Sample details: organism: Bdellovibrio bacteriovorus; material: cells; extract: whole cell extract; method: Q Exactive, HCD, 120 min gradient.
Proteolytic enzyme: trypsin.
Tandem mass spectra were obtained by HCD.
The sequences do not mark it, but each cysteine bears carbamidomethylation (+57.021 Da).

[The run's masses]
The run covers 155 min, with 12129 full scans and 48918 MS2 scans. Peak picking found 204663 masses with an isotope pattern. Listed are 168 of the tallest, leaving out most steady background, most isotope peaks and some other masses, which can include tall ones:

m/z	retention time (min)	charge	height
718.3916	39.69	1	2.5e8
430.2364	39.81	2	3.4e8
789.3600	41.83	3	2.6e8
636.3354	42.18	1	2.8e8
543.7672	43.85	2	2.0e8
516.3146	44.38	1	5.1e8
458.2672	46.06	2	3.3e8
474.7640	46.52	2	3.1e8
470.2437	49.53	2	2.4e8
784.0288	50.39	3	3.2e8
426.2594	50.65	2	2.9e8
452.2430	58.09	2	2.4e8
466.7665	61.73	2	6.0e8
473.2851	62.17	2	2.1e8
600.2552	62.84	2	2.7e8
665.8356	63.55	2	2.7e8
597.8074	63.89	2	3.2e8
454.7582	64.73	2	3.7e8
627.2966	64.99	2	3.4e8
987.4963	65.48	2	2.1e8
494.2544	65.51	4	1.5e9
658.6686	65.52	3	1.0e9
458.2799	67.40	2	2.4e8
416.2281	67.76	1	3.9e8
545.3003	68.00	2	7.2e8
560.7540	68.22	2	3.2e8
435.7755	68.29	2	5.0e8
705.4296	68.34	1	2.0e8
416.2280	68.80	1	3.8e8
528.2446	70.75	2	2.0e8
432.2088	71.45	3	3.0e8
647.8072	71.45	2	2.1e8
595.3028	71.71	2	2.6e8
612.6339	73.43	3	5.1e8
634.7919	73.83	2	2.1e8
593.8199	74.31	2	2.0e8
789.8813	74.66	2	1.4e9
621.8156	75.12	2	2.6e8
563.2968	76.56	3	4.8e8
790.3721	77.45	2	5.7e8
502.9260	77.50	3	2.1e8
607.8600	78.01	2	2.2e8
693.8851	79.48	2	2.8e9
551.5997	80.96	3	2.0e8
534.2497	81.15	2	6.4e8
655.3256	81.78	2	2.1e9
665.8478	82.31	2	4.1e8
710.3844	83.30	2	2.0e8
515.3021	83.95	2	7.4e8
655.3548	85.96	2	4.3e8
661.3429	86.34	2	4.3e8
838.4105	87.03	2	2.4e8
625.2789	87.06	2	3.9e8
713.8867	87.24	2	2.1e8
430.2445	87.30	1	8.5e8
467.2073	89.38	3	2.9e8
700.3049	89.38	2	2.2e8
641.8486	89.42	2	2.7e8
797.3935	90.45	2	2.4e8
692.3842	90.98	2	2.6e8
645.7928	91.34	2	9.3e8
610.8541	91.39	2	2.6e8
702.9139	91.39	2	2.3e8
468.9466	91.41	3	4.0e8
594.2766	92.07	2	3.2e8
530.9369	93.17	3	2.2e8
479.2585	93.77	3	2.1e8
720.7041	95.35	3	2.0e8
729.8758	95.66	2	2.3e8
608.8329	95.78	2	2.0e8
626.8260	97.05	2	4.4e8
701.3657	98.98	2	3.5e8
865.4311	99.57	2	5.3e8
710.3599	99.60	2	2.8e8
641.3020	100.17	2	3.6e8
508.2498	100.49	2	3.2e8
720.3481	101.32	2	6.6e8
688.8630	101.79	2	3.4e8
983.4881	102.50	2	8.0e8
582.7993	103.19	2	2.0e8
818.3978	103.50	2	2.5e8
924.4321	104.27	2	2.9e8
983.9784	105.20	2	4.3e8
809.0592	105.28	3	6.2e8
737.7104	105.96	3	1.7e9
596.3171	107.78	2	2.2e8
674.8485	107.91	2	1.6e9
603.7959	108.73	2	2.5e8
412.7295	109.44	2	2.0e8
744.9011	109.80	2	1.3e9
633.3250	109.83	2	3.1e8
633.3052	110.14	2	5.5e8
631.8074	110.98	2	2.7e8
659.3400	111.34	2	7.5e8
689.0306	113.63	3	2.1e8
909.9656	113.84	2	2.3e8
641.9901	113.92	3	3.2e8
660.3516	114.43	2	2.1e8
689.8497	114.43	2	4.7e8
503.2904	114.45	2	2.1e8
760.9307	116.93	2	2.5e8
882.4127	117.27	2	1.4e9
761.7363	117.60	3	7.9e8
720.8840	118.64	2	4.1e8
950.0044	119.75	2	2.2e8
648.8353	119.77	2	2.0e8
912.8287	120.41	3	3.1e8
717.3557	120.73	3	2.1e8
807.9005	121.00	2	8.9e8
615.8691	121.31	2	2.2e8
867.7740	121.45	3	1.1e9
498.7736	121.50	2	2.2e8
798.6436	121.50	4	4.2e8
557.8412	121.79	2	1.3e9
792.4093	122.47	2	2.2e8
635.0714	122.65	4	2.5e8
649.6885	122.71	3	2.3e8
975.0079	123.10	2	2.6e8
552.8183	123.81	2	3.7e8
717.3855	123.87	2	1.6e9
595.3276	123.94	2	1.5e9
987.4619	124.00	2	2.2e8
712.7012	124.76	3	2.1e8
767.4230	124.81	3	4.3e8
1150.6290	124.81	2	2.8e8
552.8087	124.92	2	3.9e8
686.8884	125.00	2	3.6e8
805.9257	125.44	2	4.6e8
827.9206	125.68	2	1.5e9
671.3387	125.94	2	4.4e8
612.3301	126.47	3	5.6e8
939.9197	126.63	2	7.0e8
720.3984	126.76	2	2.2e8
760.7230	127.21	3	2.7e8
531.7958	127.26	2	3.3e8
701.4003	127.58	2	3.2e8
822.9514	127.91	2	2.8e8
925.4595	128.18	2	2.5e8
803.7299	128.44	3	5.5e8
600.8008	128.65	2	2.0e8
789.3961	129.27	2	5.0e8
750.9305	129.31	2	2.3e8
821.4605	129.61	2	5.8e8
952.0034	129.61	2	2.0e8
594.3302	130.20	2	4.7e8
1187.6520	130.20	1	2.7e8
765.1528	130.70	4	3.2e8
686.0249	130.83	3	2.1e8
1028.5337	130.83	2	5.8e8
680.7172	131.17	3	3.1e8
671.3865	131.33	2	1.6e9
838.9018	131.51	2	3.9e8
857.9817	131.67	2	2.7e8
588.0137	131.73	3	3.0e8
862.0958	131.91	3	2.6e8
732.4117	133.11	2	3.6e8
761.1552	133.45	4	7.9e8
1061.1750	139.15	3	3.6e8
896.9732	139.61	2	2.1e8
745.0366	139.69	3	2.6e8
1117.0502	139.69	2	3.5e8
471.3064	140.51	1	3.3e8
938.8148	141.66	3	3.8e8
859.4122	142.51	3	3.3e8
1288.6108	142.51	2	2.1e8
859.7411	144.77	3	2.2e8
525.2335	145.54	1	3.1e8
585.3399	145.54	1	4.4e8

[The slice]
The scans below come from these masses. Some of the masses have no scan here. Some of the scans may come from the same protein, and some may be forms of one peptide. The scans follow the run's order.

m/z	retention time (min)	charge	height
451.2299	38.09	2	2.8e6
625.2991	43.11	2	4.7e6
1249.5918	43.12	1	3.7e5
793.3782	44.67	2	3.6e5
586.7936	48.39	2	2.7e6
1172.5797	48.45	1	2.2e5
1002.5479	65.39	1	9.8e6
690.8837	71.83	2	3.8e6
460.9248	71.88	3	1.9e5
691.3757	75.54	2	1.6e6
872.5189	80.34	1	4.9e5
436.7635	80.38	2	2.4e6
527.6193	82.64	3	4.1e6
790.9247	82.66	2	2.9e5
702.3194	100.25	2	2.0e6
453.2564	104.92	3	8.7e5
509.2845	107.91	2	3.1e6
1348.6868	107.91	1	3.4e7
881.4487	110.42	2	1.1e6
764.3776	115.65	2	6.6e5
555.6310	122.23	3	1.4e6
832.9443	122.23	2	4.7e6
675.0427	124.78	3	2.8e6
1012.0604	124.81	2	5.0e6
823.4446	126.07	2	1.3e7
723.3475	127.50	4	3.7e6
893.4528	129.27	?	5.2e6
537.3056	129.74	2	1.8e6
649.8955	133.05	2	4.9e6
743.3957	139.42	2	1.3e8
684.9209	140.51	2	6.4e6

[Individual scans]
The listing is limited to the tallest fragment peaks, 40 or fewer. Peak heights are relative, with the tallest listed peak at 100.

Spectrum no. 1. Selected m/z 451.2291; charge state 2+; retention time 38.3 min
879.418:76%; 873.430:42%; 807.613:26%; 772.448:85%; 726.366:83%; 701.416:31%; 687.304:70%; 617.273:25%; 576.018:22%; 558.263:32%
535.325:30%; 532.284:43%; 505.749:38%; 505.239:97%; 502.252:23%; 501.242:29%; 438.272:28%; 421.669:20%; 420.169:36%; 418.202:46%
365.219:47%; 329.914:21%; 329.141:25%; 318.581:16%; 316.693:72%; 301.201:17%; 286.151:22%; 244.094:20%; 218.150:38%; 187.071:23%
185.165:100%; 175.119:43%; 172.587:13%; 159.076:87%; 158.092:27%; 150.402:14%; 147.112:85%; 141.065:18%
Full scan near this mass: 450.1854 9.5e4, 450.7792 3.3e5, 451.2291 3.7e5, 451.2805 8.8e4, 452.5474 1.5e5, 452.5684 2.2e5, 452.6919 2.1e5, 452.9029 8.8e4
Best match: no confident match

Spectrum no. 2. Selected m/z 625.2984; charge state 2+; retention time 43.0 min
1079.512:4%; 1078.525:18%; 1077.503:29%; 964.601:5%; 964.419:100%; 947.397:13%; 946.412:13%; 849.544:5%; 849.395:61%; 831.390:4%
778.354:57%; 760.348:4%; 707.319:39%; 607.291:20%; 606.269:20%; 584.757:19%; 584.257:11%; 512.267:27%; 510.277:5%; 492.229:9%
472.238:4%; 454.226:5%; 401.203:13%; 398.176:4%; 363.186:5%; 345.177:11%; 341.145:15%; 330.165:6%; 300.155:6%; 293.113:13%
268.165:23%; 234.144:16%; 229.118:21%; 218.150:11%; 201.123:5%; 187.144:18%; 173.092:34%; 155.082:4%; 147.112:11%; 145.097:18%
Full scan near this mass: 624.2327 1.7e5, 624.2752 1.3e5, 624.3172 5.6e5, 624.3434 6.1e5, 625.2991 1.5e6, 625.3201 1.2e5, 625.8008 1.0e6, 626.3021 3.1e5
Best match: ATIDAATNEESK 99%
Protein: Transcription elongation factor GreA/GreB C-terminal domain-containing protein (Bd3631, Q6MHB9)
Marked peaks: a2 145.10; y1 147.11; b2-18 155.08; b2 173.09; int. ID-28 201.12; int. ID 229.12; y2 234.14; b3-18 268.17; int. IDA 300.16; int. TID 330.17; y3-18 345.18; y3 363.19; b4 401.20; b5-18 454.23; b5 472.24; y4 492.23; y5 606.27; y6 707.32; y7-18 760.35; y7 778.35; y8-18 831.39; y8 849.40; y9-18 946.41; y9-17 947.40; y9 964.42; y10 1077.50

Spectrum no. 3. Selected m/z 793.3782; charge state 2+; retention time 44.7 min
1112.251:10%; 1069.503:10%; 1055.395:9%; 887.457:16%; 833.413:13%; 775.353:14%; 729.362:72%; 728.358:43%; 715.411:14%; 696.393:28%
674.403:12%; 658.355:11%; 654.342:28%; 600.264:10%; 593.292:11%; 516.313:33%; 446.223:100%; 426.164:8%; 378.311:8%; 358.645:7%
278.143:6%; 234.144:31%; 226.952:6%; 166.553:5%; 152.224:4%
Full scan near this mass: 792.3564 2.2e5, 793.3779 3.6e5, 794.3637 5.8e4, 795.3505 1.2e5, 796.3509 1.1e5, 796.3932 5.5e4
Best match: no peptide assigned

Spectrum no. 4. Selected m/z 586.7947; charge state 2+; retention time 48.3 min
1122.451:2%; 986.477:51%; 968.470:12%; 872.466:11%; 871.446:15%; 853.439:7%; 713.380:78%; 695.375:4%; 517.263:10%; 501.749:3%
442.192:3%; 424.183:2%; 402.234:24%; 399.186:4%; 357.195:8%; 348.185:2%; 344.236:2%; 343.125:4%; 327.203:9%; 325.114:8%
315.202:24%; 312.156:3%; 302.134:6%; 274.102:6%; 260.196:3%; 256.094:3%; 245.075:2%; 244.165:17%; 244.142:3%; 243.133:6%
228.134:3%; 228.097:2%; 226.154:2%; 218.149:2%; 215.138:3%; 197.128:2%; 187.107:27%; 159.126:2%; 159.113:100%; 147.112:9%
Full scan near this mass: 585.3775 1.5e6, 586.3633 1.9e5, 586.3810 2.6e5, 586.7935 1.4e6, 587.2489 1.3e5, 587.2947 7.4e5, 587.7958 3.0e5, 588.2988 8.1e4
Best match: SVDGTPVDSPAK 99%
Protein: General secretion pathway protein C (gspC, Q6MMM7)
Marked peaks: y1 147.11; a2 159.11; b2 187.11; int. PV 197.13; y2 218.15; int. DGT-18 256.09; int. DGT 274.10; b3 302.13; int. PVD 312.16; y3 315.20; y7(2+) 357.20; int. PVDS 399.19; y4 402.23; b5-18 442.19; y5 517.26; y7-18 695.38; y7 713.38; y9-18 853.44; y9 871.45; y10-18 968.47; y10 986.48

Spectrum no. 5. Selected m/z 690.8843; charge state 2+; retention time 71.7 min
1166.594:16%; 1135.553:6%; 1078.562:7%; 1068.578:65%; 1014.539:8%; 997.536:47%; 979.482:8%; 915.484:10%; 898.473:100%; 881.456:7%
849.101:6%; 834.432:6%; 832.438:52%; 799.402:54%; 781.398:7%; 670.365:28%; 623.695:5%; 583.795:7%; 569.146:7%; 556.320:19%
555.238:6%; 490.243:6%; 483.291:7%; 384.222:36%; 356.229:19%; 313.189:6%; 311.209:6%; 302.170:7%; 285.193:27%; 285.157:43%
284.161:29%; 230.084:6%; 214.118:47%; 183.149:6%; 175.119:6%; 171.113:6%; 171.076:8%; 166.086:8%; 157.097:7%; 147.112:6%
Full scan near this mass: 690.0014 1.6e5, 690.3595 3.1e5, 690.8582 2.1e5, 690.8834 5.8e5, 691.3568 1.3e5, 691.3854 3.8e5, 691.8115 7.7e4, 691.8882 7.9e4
Best match: VGGVAVVENGPQVR 99%
Protein: Transcription elongation factor GreA/GreB C-terminal domain-containing protein (Bd3631, Q6MHB9)
Marked peaks: b2 157.10; int. VA 171.11; y1 175.12; b3 214.12; int. GGVA 285.16; a4 285.19; b4 313.19; a5 356.23; b5 384.22; b6 483.29; y5 556.32; y6 670.37; y7-18 781.40; y7 799.40; y8-17 881.46; y8 898.47; y9 997.54; y10 1068.58

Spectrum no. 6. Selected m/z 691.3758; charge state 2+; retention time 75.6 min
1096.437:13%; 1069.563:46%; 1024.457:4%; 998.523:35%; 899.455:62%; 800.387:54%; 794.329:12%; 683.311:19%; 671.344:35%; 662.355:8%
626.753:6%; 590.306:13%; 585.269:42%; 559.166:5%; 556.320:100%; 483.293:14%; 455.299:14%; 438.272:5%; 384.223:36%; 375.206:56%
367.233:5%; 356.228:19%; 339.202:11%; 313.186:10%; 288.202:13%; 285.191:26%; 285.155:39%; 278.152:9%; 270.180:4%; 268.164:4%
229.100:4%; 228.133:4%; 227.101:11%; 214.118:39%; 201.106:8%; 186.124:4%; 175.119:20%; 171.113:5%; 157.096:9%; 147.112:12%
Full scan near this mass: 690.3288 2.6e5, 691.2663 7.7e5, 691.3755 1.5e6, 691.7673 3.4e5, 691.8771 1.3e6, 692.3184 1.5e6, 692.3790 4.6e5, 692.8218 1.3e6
Compared with scan 5, this peptide measures about 0.98 Da heavier. The peaks in common include scan 5's b2, b3, b4, b5, b6, y1 and y5. Shifted by that mass: scan 5's y6 to 671.34, y7 to 800.39, y8 to 899.46, y9 to 998.52, y10 to 1069.56.
Best match: VGGVAVVEN(+0.98)GPQVR 99%
Protein: Transcription elongation factor GreA/GreB C-terminal domain-containing protein (Bd3631, Q6MHB9)
Marked peaks: b2 157.10; int. VA 171.11; y1 175.12; a3 186.12; b3 214.12; int. QV 228.13; int. VAV 270.18; int. GGVA 285.16; a4 285.19; b4 313.19; a5 356.23; b5 384.22; a6 455.30; b6 483.29; y5 556.32; y6 671.34; y7 800.39; y8 899.46; y9 998.52; y10 1069.56

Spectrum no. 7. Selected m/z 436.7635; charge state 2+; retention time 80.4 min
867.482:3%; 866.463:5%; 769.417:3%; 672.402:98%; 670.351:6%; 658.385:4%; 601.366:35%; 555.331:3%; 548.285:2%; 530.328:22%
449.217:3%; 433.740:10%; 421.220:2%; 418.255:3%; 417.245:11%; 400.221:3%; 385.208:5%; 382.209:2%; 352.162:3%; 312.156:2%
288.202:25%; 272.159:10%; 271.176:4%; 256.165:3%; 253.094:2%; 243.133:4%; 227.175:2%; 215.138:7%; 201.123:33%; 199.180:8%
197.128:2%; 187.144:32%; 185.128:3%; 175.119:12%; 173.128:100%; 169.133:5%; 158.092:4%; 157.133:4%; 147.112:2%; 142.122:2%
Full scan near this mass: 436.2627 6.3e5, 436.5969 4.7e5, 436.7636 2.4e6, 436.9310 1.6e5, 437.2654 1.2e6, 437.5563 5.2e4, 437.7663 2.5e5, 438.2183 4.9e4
Best match: SLAAIEIR 99%
Protein: General secretion pathway protein C (gspC, Q6MMM7)
Marked peaks: int. LA-28 157.13; y1-17 158.09; a2 173.13; y1 175.12; int. LA 185.13; b2 201.12; int. IE-28 215.14; int. IE 243.13; int. LAA 256.17; y2-17 271.18; b3 272.16; y2 288.20; int. AAIE 385.21; y3-17 400.22; y3 417.25; y4 530.33; y5 601.37; y6 672.40

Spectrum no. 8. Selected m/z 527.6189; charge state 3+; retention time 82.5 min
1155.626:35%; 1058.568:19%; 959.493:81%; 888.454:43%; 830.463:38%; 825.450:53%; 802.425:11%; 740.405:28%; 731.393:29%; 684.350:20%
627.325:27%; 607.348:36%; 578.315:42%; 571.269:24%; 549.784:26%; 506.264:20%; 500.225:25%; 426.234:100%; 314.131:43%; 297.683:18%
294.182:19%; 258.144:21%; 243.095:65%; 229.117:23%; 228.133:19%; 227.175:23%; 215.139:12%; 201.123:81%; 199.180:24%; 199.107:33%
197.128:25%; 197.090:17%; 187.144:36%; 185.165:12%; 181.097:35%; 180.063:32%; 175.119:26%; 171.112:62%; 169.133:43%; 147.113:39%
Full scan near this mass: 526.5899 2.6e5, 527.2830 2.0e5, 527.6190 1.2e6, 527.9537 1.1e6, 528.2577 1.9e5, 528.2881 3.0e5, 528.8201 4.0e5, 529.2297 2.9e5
Best match: PTINPVASGHFALEK 90%
Marked peaks: y1 147.11; int. PV-28 169.13; a2 171.11; b2-18 181.10; int. TI-28 187.14; int. PV 197.13; b2 199.11; int. TI 215.14; int. IN 228.13; y2-18 258.14; b3-18 294.18; b4 426.23; b5-17 506.26; y11(2+) 578.32; y5 607.35; y8 888.45; y9 959.49; y10 1058.57; y11 1155.63

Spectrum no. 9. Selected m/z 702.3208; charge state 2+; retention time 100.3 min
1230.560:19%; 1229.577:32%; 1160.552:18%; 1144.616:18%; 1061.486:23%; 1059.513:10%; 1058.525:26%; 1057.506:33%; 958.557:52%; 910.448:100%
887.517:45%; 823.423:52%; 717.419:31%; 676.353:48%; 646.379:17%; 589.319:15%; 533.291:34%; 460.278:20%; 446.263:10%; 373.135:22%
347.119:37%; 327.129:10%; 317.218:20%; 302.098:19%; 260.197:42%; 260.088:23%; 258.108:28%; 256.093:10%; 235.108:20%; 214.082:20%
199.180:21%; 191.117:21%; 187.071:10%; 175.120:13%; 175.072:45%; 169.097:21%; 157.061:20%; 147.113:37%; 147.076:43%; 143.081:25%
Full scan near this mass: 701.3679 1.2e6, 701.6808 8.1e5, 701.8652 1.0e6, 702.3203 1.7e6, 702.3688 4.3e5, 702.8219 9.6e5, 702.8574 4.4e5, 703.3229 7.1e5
Best match: SSGDFSFSEAELK 99%
Protein: Putative tRNA/rRNA methyltransferase (trmH, Q6MMA4)
Marked peaks: a2 147.08; y1 147.11; b2-18 157.06; b2 175.07; b3-18 214.08; int. FS 235.11; int. SGD 260.09; y2 260.20; b4 347.12; y4 460.28; y5 589.32; y6 676.35; y7 823.42; y8 910.45; y9 1057.51; y11 1229.58
Another precursor seems to contribute: AADDAAGLAISEGLK, charge 2, m/z 701.37; its peaks: b2 143.08; b3 258.11; y3 317.22; b4 373.14; y4 446.26; y5 533.29; y6 646.38; y7 717.42; y9 887.52; y10 958.56; y12 1144.62

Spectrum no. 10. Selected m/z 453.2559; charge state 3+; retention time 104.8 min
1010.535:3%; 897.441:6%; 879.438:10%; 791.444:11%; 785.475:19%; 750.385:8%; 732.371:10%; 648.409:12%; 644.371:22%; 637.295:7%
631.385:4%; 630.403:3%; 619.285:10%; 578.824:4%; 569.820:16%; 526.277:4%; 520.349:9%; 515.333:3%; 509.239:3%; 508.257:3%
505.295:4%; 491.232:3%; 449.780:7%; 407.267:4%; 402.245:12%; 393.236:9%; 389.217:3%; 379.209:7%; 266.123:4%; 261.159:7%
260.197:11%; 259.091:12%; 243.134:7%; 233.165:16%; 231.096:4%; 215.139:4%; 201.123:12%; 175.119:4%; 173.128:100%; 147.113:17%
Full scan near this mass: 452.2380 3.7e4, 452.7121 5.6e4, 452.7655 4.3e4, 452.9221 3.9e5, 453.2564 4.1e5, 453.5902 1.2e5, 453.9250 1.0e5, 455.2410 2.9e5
Best match: SLEEIHQLFLK picked at isotope +1 99%
Protein: Putative tRNA/rRNA methyltransferase (trmH, Q6MMA4)
Marked peaks: y1 147.11; a2 173.13; b2 201.12; int. LE-28 215.14; int. EE-28 231.10; int. LF-28 233.17; int. LE 243.13; int. EE 259.09; y2 260.20; int. LF 261.16; int. HQ 266.12; int. IHQ 379.21; int. QLF 389.22; y6(2+) 393.24; y3 407.27; y7(2+) 449.78; y8-18(2+) 505.30; int. EEIH 509.24; y4 520.35; int. HQLF 526.28; y9-18(2+) 569.82; y9(2+) 578.82; y5-17 631.39; y5 648.41; y6 785.48

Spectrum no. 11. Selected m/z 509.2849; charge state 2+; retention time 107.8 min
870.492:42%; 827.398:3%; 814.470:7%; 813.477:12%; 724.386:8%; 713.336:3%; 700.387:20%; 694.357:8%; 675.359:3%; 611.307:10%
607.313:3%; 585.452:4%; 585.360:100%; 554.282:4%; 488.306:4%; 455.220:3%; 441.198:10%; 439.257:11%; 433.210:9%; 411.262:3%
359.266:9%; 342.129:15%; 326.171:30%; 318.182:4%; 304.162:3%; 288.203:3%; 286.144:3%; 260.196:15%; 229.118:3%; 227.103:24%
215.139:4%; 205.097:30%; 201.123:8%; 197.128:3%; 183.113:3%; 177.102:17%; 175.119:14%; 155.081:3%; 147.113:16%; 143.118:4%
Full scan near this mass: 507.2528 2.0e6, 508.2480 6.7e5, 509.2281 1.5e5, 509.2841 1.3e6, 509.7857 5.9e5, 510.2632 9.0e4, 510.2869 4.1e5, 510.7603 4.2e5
Best match: FGLDPEVLK 99%
Protein: Putative tRNA/rRNA methyltransferase (trmH, Q6MMA4)
Marked peaks: y1 147.11; a2 177.10; int. LD-28 201.12; b2 205.10; int. PE 227.10; int. LD 229.12; y2 260.20; b3 318.18; int. LDP 326.17; int. DPE 342.13; y3 359.27; b4 433.21; int. PEVL 439.26; int. DPEV 441.20; y4 488.31; y5 585.36; y6 700.39; y7 813.48; y8 870.49

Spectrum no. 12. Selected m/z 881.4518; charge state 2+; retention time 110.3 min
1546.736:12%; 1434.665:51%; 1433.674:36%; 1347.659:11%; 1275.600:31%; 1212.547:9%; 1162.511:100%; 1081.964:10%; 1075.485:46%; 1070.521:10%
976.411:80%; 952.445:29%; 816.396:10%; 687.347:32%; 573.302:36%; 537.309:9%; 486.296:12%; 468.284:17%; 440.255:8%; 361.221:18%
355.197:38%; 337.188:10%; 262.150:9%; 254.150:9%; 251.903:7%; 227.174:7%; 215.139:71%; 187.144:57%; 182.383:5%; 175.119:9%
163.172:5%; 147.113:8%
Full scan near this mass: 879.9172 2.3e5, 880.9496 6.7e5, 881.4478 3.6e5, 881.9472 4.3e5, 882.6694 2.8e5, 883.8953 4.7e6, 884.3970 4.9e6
Best match: TLISALSVCENPDVSR picked at isotope +1 99%
Protein: Putative tRNA/rRNA methyltransferase (trmH, Q6MMA4)
Marked peaks: y1 175.12; a2 187.14; b2 215.14; int. LI 227.17; y2 262.15; y3 361.22; b5-18 468.28; b5 486.30; y5 573.30; y6 687.35; y7 816.40; y8 976.41; y9 1075.49; y10 1162.51; y11 1275.60; y13 1433.67; y13 M+1 1434.67; y14 1546.74

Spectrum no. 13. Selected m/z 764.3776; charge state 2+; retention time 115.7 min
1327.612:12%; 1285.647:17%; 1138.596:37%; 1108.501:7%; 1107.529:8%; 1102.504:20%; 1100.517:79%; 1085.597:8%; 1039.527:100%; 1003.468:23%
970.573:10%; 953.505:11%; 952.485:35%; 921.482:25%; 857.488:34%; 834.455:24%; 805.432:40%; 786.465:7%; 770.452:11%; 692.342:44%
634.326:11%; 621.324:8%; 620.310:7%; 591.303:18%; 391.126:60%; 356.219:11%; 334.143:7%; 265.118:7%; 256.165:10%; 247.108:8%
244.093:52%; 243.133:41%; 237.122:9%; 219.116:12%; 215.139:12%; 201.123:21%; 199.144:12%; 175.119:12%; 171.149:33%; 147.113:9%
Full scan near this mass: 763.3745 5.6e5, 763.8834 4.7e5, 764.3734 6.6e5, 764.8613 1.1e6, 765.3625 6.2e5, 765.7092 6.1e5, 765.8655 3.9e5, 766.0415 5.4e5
Best match: YTNDLSSILM(+15.99)QAR 90%
Protein: General secretion pathway protein C (gspC, Q6MMM7)
Marked peaks: y1 175.12; a2 237.12; b2-18 247.11; b2 265.12; y7-64 770.45; y7 834.46; y8-64 857.49; y8 921.48; y9-64 970.57; y10-64 1085.60
Another precursor seems to contribute: DQM(+15.99)VSFLTSDEIK, charge 2, m/z 764.86; its peaks: y1 147.11; b2 244.09; b3 391.13; y6 692.34; y7 805.43; y9 1039.53; y10 1138.60

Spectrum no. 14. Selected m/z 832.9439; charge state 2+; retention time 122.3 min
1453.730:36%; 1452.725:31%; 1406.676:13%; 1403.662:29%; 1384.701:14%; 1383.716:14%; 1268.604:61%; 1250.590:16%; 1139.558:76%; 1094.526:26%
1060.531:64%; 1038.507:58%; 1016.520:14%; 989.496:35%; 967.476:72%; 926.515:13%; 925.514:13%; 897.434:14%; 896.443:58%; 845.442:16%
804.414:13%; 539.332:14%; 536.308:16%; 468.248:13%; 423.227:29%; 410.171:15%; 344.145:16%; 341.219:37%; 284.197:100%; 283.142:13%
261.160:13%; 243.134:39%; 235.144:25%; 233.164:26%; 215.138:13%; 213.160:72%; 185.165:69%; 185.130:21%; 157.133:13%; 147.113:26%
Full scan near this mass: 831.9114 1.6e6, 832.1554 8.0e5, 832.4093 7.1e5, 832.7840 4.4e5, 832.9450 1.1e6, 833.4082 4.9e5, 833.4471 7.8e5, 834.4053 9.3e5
Best match: IVALETAASASDLFEK 99%
Protein: Putative tRNA/rRNA methyltransferase (trmH, Q6MMA4)
Marked peaks: y1 147.11; int. AL-28 157.13; int. AL 185.13; a2 185.17; b2 213.16; int. LE-28 215.14; int. LF-28 233.16; int. LE 243.13; int. LF 261.16; b3 284.20; y3 423.23; y4 536.31; y8 896.44; y9 967.48; y10 1038.51; y11 1139.56; y12-18 1250.59; y12 1268.60; y14 1452.73; y14 M+1 1453.73

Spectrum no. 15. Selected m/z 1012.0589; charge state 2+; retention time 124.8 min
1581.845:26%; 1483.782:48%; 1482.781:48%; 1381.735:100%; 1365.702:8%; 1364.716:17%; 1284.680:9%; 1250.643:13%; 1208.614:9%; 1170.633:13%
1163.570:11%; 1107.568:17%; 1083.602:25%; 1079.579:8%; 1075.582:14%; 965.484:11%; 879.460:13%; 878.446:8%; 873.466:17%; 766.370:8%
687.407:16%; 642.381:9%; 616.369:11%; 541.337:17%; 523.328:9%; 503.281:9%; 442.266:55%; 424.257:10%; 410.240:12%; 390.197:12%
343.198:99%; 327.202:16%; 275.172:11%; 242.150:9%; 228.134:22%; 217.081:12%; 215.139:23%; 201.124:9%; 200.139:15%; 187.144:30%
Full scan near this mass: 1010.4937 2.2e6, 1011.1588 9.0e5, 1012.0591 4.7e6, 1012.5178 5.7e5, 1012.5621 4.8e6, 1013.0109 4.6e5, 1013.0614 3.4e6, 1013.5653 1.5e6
Best match: TIQVVTPNSPLGEALLDQK 99%
Protein: Transcription elongation factor GreA/GreB C-terminal domain-containing protein (Bd3631, Q6MHB9)
Marked peaks: a2 187.14; int. QV-28 200.14; int. VT 201.12; b2 215.14; int. QV 228.13; int. IQ 242.15; y2 275.17; int. QVV 327.20; b3 343.20; y3 390.20; b4-18 424.26; b4 442.27; y4 503.28; b5-18 523.33; b5 541.34; y5 616.37; b6 642.38; y6 687.41; y8 873.47; y10 1083.60; y11 1170.63; y12 1284.68; y13-17 1364.72; y13 1381.74; y14 1482.78; y14 M+1 1483.78; y15 1581.85

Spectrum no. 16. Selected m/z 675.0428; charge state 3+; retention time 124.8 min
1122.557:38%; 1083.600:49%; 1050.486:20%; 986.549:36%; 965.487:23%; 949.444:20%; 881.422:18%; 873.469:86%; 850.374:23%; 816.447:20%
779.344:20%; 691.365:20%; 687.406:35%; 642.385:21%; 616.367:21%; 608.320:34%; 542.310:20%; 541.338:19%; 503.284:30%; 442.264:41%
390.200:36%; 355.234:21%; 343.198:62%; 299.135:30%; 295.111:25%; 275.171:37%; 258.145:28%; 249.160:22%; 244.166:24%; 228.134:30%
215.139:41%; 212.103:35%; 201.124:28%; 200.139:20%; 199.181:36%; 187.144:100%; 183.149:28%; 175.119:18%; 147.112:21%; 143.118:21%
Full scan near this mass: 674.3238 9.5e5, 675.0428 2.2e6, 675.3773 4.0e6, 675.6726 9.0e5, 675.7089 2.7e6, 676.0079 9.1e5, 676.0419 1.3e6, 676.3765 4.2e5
Same neutral mass as scan 15, at another charge and at about the same time. Recurring here: that scan's b6, y2, y3, y4, y5, y6, y8 and y10.
Best match: TIQVVTPNSPLGEALLDQK 99%
Protein: Transcription elongation factor GreA/GreB C-terminal domain-containing protein (Bd3631, Q6MHB9)
Marked peaks: y1 147.11; a2 187.14; int. QV-28 200.14; int. VT 201.12; int. PN 212.10; b2 215.14; int. QV 228.13; y2-17 258.15; y2 275.17; int. PNS 299.14; b3 343.20; y3 390.20; b4 442.26; y4 503.28; b5 541.34; y10(2+) 542.31; y5 616.37; b6 642.39; y6 687.41; y13(2+) 691.37; y7 816.45; y8 873.47; y9 986.55; y10 1083.60

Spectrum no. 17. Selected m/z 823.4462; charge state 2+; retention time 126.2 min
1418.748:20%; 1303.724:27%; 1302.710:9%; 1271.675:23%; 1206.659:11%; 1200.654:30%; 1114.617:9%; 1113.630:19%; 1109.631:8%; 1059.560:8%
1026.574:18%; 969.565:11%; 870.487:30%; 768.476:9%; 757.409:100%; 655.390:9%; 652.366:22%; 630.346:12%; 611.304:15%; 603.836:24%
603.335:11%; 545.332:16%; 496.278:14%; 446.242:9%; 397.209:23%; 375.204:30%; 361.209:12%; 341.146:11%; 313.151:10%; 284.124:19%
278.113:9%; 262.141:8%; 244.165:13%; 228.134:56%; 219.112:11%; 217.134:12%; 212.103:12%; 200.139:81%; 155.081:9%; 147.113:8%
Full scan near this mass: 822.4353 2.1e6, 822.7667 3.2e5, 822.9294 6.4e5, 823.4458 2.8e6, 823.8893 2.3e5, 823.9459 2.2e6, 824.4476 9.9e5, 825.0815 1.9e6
Best match: NIFASSGVIPDALVDK 99%
Protein: General secretion pathway protein C (gspC, Q6MMM7)
Marked peaks: y1 147.11; a2 200.14; int. FA 219.11; b2 228.13; y2 262.14; int. PDA 284.12; y3 361.21; b3 375.20; int. IPDA 397.21; b4 446.24; int. PDALV 496.28; y5 545.33; int. PDALVD 611.30; y7 757.41; y8 870.49; y9 969.57; y10 1026.57; y11 1113.63; y12 1200.65; y13 1271.68; y14 1418.75

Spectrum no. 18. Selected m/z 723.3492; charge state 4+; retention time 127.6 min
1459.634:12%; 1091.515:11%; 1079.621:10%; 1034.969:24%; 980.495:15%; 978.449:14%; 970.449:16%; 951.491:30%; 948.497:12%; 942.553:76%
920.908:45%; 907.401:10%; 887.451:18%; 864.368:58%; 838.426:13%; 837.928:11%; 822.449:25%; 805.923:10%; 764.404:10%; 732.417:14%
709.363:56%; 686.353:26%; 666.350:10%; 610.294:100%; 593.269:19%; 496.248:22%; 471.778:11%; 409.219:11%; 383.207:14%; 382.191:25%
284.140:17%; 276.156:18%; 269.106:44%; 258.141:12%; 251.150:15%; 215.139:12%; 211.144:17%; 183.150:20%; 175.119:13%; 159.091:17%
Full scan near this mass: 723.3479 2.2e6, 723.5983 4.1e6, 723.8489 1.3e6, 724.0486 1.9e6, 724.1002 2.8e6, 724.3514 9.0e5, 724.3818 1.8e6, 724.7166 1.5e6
Best match: MHIEFTQADSSHVEDLVELVNSAYR 90%
Protein: N-acetyltransferase domain-containing protein (Bd3585, Q6MHG1)
Marked peaks: y1 175.12; int. HI 251.15; b2 269.11; b3 382.19; y3 409.22; y4 496.25; y5-17 593.27; y5 610.29; y6 709.36; y7 822.45; b15(2+) 864.37; b16(2+) 920.91; y8 951.49; b17(2+) 970.45; b18(2+) 1034.97; b19(2+) 1091.52

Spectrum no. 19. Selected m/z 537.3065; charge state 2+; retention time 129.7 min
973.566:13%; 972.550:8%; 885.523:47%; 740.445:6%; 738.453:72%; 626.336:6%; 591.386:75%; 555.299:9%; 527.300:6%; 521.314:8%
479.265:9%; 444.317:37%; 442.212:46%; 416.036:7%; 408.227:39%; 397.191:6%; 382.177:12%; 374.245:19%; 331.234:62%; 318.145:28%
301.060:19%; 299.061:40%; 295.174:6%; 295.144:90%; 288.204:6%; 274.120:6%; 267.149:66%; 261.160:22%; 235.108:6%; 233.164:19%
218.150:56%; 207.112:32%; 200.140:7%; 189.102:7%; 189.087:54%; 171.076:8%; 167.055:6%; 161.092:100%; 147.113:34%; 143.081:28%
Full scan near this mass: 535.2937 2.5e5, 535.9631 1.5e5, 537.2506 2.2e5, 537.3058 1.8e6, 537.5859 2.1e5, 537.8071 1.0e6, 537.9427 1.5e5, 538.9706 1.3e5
Best match: TSFFFILAK 99%
Protein: Transcription elongation factor GreA/GreB C-terminal domain-containing protein (Bd3631, Q6MHB9)
Marked peaks: y1 147.11; a2 161.09; b2-18 171.08; b2 189.09; y2-18 200.14; int. SF-28 207.11; y2 218.15; int. FI-28 233.16; int. SF 235.11; int. FI 261.16; int. FF-28 267.15; int. FF 295.14; b3-18 318.15; y3 331.23; int. FIL 374.25; int. SFF 382.18; int. FFI 408.23; int. FFF 442.21; y4 444.32; int. FFIL 521.31; int. FFFI 555.30; y5 591.39; y6 738.45; y7 885.52; y8 972.55

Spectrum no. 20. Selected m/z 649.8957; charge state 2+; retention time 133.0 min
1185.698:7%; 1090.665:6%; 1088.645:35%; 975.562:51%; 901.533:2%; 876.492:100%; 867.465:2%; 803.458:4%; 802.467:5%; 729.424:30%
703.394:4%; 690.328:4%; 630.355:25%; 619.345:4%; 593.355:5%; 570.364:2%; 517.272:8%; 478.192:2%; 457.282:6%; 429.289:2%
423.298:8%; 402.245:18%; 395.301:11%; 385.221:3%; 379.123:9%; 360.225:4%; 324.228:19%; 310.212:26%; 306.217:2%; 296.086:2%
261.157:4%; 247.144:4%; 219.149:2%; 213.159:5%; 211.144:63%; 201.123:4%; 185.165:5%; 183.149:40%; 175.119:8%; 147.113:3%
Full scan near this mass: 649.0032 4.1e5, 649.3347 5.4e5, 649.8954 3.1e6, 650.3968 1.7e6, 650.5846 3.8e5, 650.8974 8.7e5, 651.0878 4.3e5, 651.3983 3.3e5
Best match: LPLVFVLDNIR 99%
Protein: Putative tRNA/rRNA methyltransferase (trmH, Q6MMA4)
Marked peaks: y1 175.12; a2 183.15; int. LV-28 185.17; b2 211.14; int. LV 213.16; int. VF-28 219.15; int. VF 247.14; b3-18 306.22; int. PLV 310.21; b3 324.23; int. LVF 360.23; y3-17 385.22; a4 395.30; y3 402.25; b4 423.30; int. PLVF 457.28; y4 517.27; b5 570.36; y10(2+) 593.36; y5 630.36; y6 729.42; y7 876.49; y8 975.56; y9 1088.65; y10 1185.70

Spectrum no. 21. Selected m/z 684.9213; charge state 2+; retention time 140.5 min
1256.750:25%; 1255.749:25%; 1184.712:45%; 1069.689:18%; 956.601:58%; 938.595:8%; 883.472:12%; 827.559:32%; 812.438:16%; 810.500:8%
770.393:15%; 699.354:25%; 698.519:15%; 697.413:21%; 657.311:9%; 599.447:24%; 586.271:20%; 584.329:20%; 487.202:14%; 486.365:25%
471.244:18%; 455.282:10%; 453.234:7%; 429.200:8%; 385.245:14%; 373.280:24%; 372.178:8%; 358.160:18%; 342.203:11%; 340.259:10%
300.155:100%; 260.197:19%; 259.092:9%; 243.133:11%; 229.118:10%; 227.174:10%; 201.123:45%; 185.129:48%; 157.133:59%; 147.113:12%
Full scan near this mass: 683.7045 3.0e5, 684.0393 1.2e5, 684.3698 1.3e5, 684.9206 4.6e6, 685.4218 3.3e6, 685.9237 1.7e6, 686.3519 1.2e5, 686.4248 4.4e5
Best match: IADIEEVLLLLK 99%
Protein: Transcription elongation factor GreA/GreB C-terminal domain-containing protein (Bd3631, Q6MHB9)
Marked peaks: y1 147.11; a2 157.13; b2 185.13; int. DI-28 201.12; int. LL 227.17; int. DI 229.12; int. IE 243.13; int. EE 259.09; y2 260.20; b3 300.16; int. LLL 340.26; int. EVL 342.20; int. DIE 358.16; int. IEE 372.18; y3 373.28; int. ADIE 429.20; int. IEEV 471.24; y4 486.37; int. DIEE 487.20; y5 599.45; y6 698.52; b7 770.39; y7 827.56; b8 883.47; y8-18 938.60; y8 956.60; y9 1069.69; y10 1184.71; y11 1255.75; y11 M+1 1256.75

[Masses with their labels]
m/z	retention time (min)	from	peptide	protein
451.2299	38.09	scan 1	no label	-
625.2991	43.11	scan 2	ATIDAATNEESK	Transcription elongation factor GreA/GreB C-terminal domain-containing protein (Q6MHB9)
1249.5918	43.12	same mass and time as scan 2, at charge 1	ATIDAATNEESK	Transcription elongation factor GreA/GreB C-terminal domain-containing protein (Q6MHB9)
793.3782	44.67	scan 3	no label	-
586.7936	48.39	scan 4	SVDGTPVDSPAK	gspC
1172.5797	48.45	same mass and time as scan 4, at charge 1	SVDGTPVDSPAK	gspC
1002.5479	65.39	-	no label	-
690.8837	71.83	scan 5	VGGVAVVENGPQVR	Transcription elongation factor GreA/GreB C-terminal domain-containing protein (Q6MHB9)
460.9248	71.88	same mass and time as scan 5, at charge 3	VGGVAVVENGPQVR	Transcription elongation factor GreA/GreB C-terminal domain-containing protein (Q6MHB9)
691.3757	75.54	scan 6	VGGVAVVEN(+0.98)GPQVR	Transcription elongation factor GreA/GreB C-terminal domain-containing protein (Q6MHB9)
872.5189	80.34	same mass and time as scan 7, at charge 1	SLAAIEIR	gspC
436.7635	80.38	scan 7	SLAAIEIR	gspC
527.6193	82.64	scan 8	PTINPVASGHFALEK	-
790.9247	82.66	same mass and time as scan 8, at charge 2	PTINPVASGHFALEK	-
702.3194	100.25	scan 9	SSGDFSFSEAELK	trmH
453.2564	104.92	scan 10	SLEEIHQLFLK picked at isotope +1	trmH
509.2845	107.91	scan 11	FGLDPEVLK	trmH
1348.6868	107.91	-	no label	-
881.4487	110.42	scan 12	TLISALSVCENPDVSR picked at isotope +1	trmH
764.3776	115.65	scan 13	YTNDLSSILM(+15.99)QAR	gspC
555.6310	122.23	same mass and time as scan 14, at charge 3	IVALETAASASDLFEK	trmH
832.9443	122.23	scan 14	IVALETAASASDLFEK	trmH
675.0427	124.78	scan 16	TIQVVTPNSPLGEALLDQK	Transcription elongation factor GreA/GreB C-terminal domain-containing protein (Q6MHB9)
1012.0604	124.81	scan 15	TIQVVTPNSPLGEALLDQK	Transcription elongation factor GreA/GreB C-terminal domain-containing protein (Q6MHB9)
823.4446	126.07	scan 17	NIFASSGVIPDALVDK	gspC
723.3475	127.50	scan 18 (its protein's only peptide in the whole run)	MHIEFTQADSSHVEDLVELVNSAYR	N-acetyltransferase domain-containing protein (Q6MHG1) (rests on one peptide)
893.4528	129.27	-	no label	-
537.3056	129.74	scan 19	TSFFFILAK	Transcription elongation factor GreA/GreB C-terminal domain-containing protein (Q6MHB9)
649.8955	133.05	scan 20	LPLVFVLDNIR	trmH
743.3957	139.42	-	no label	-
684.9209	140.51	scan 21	IADIEEVLLLLK	Transcription elongation factor GreA/GreB C-terminal domain-containing protein (Q6MHB9)

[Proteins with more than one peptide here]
- Scans 2, 5, 6, 15, 16, 19 and 21: 5 peptides of Transcription elongation factor GreA/GreB C-terminal domain-containing protein (Bd3631, Q6MHB9). These scans cover residues 27-38, 61-72, 99-107 and 119-151 of its 159 residues.
- Scans 4, 7, 13 and 17: 4 peptides of General secretion pathway protein C (gspC, Q6MMM7). These scans cover residues 72-87, 120-127, 210-222 and 261-272 of its 304 residues.
- Scans 9, 10, 11, 12, 14 and 20: 6 peptides of Putative tRNA/rRNA methyltransferase (trmH, Q6MMA4). These scans cover residues 10-20, 24-36, 40-55, 106-116, 183-198 and 213-221 of its 258 residues.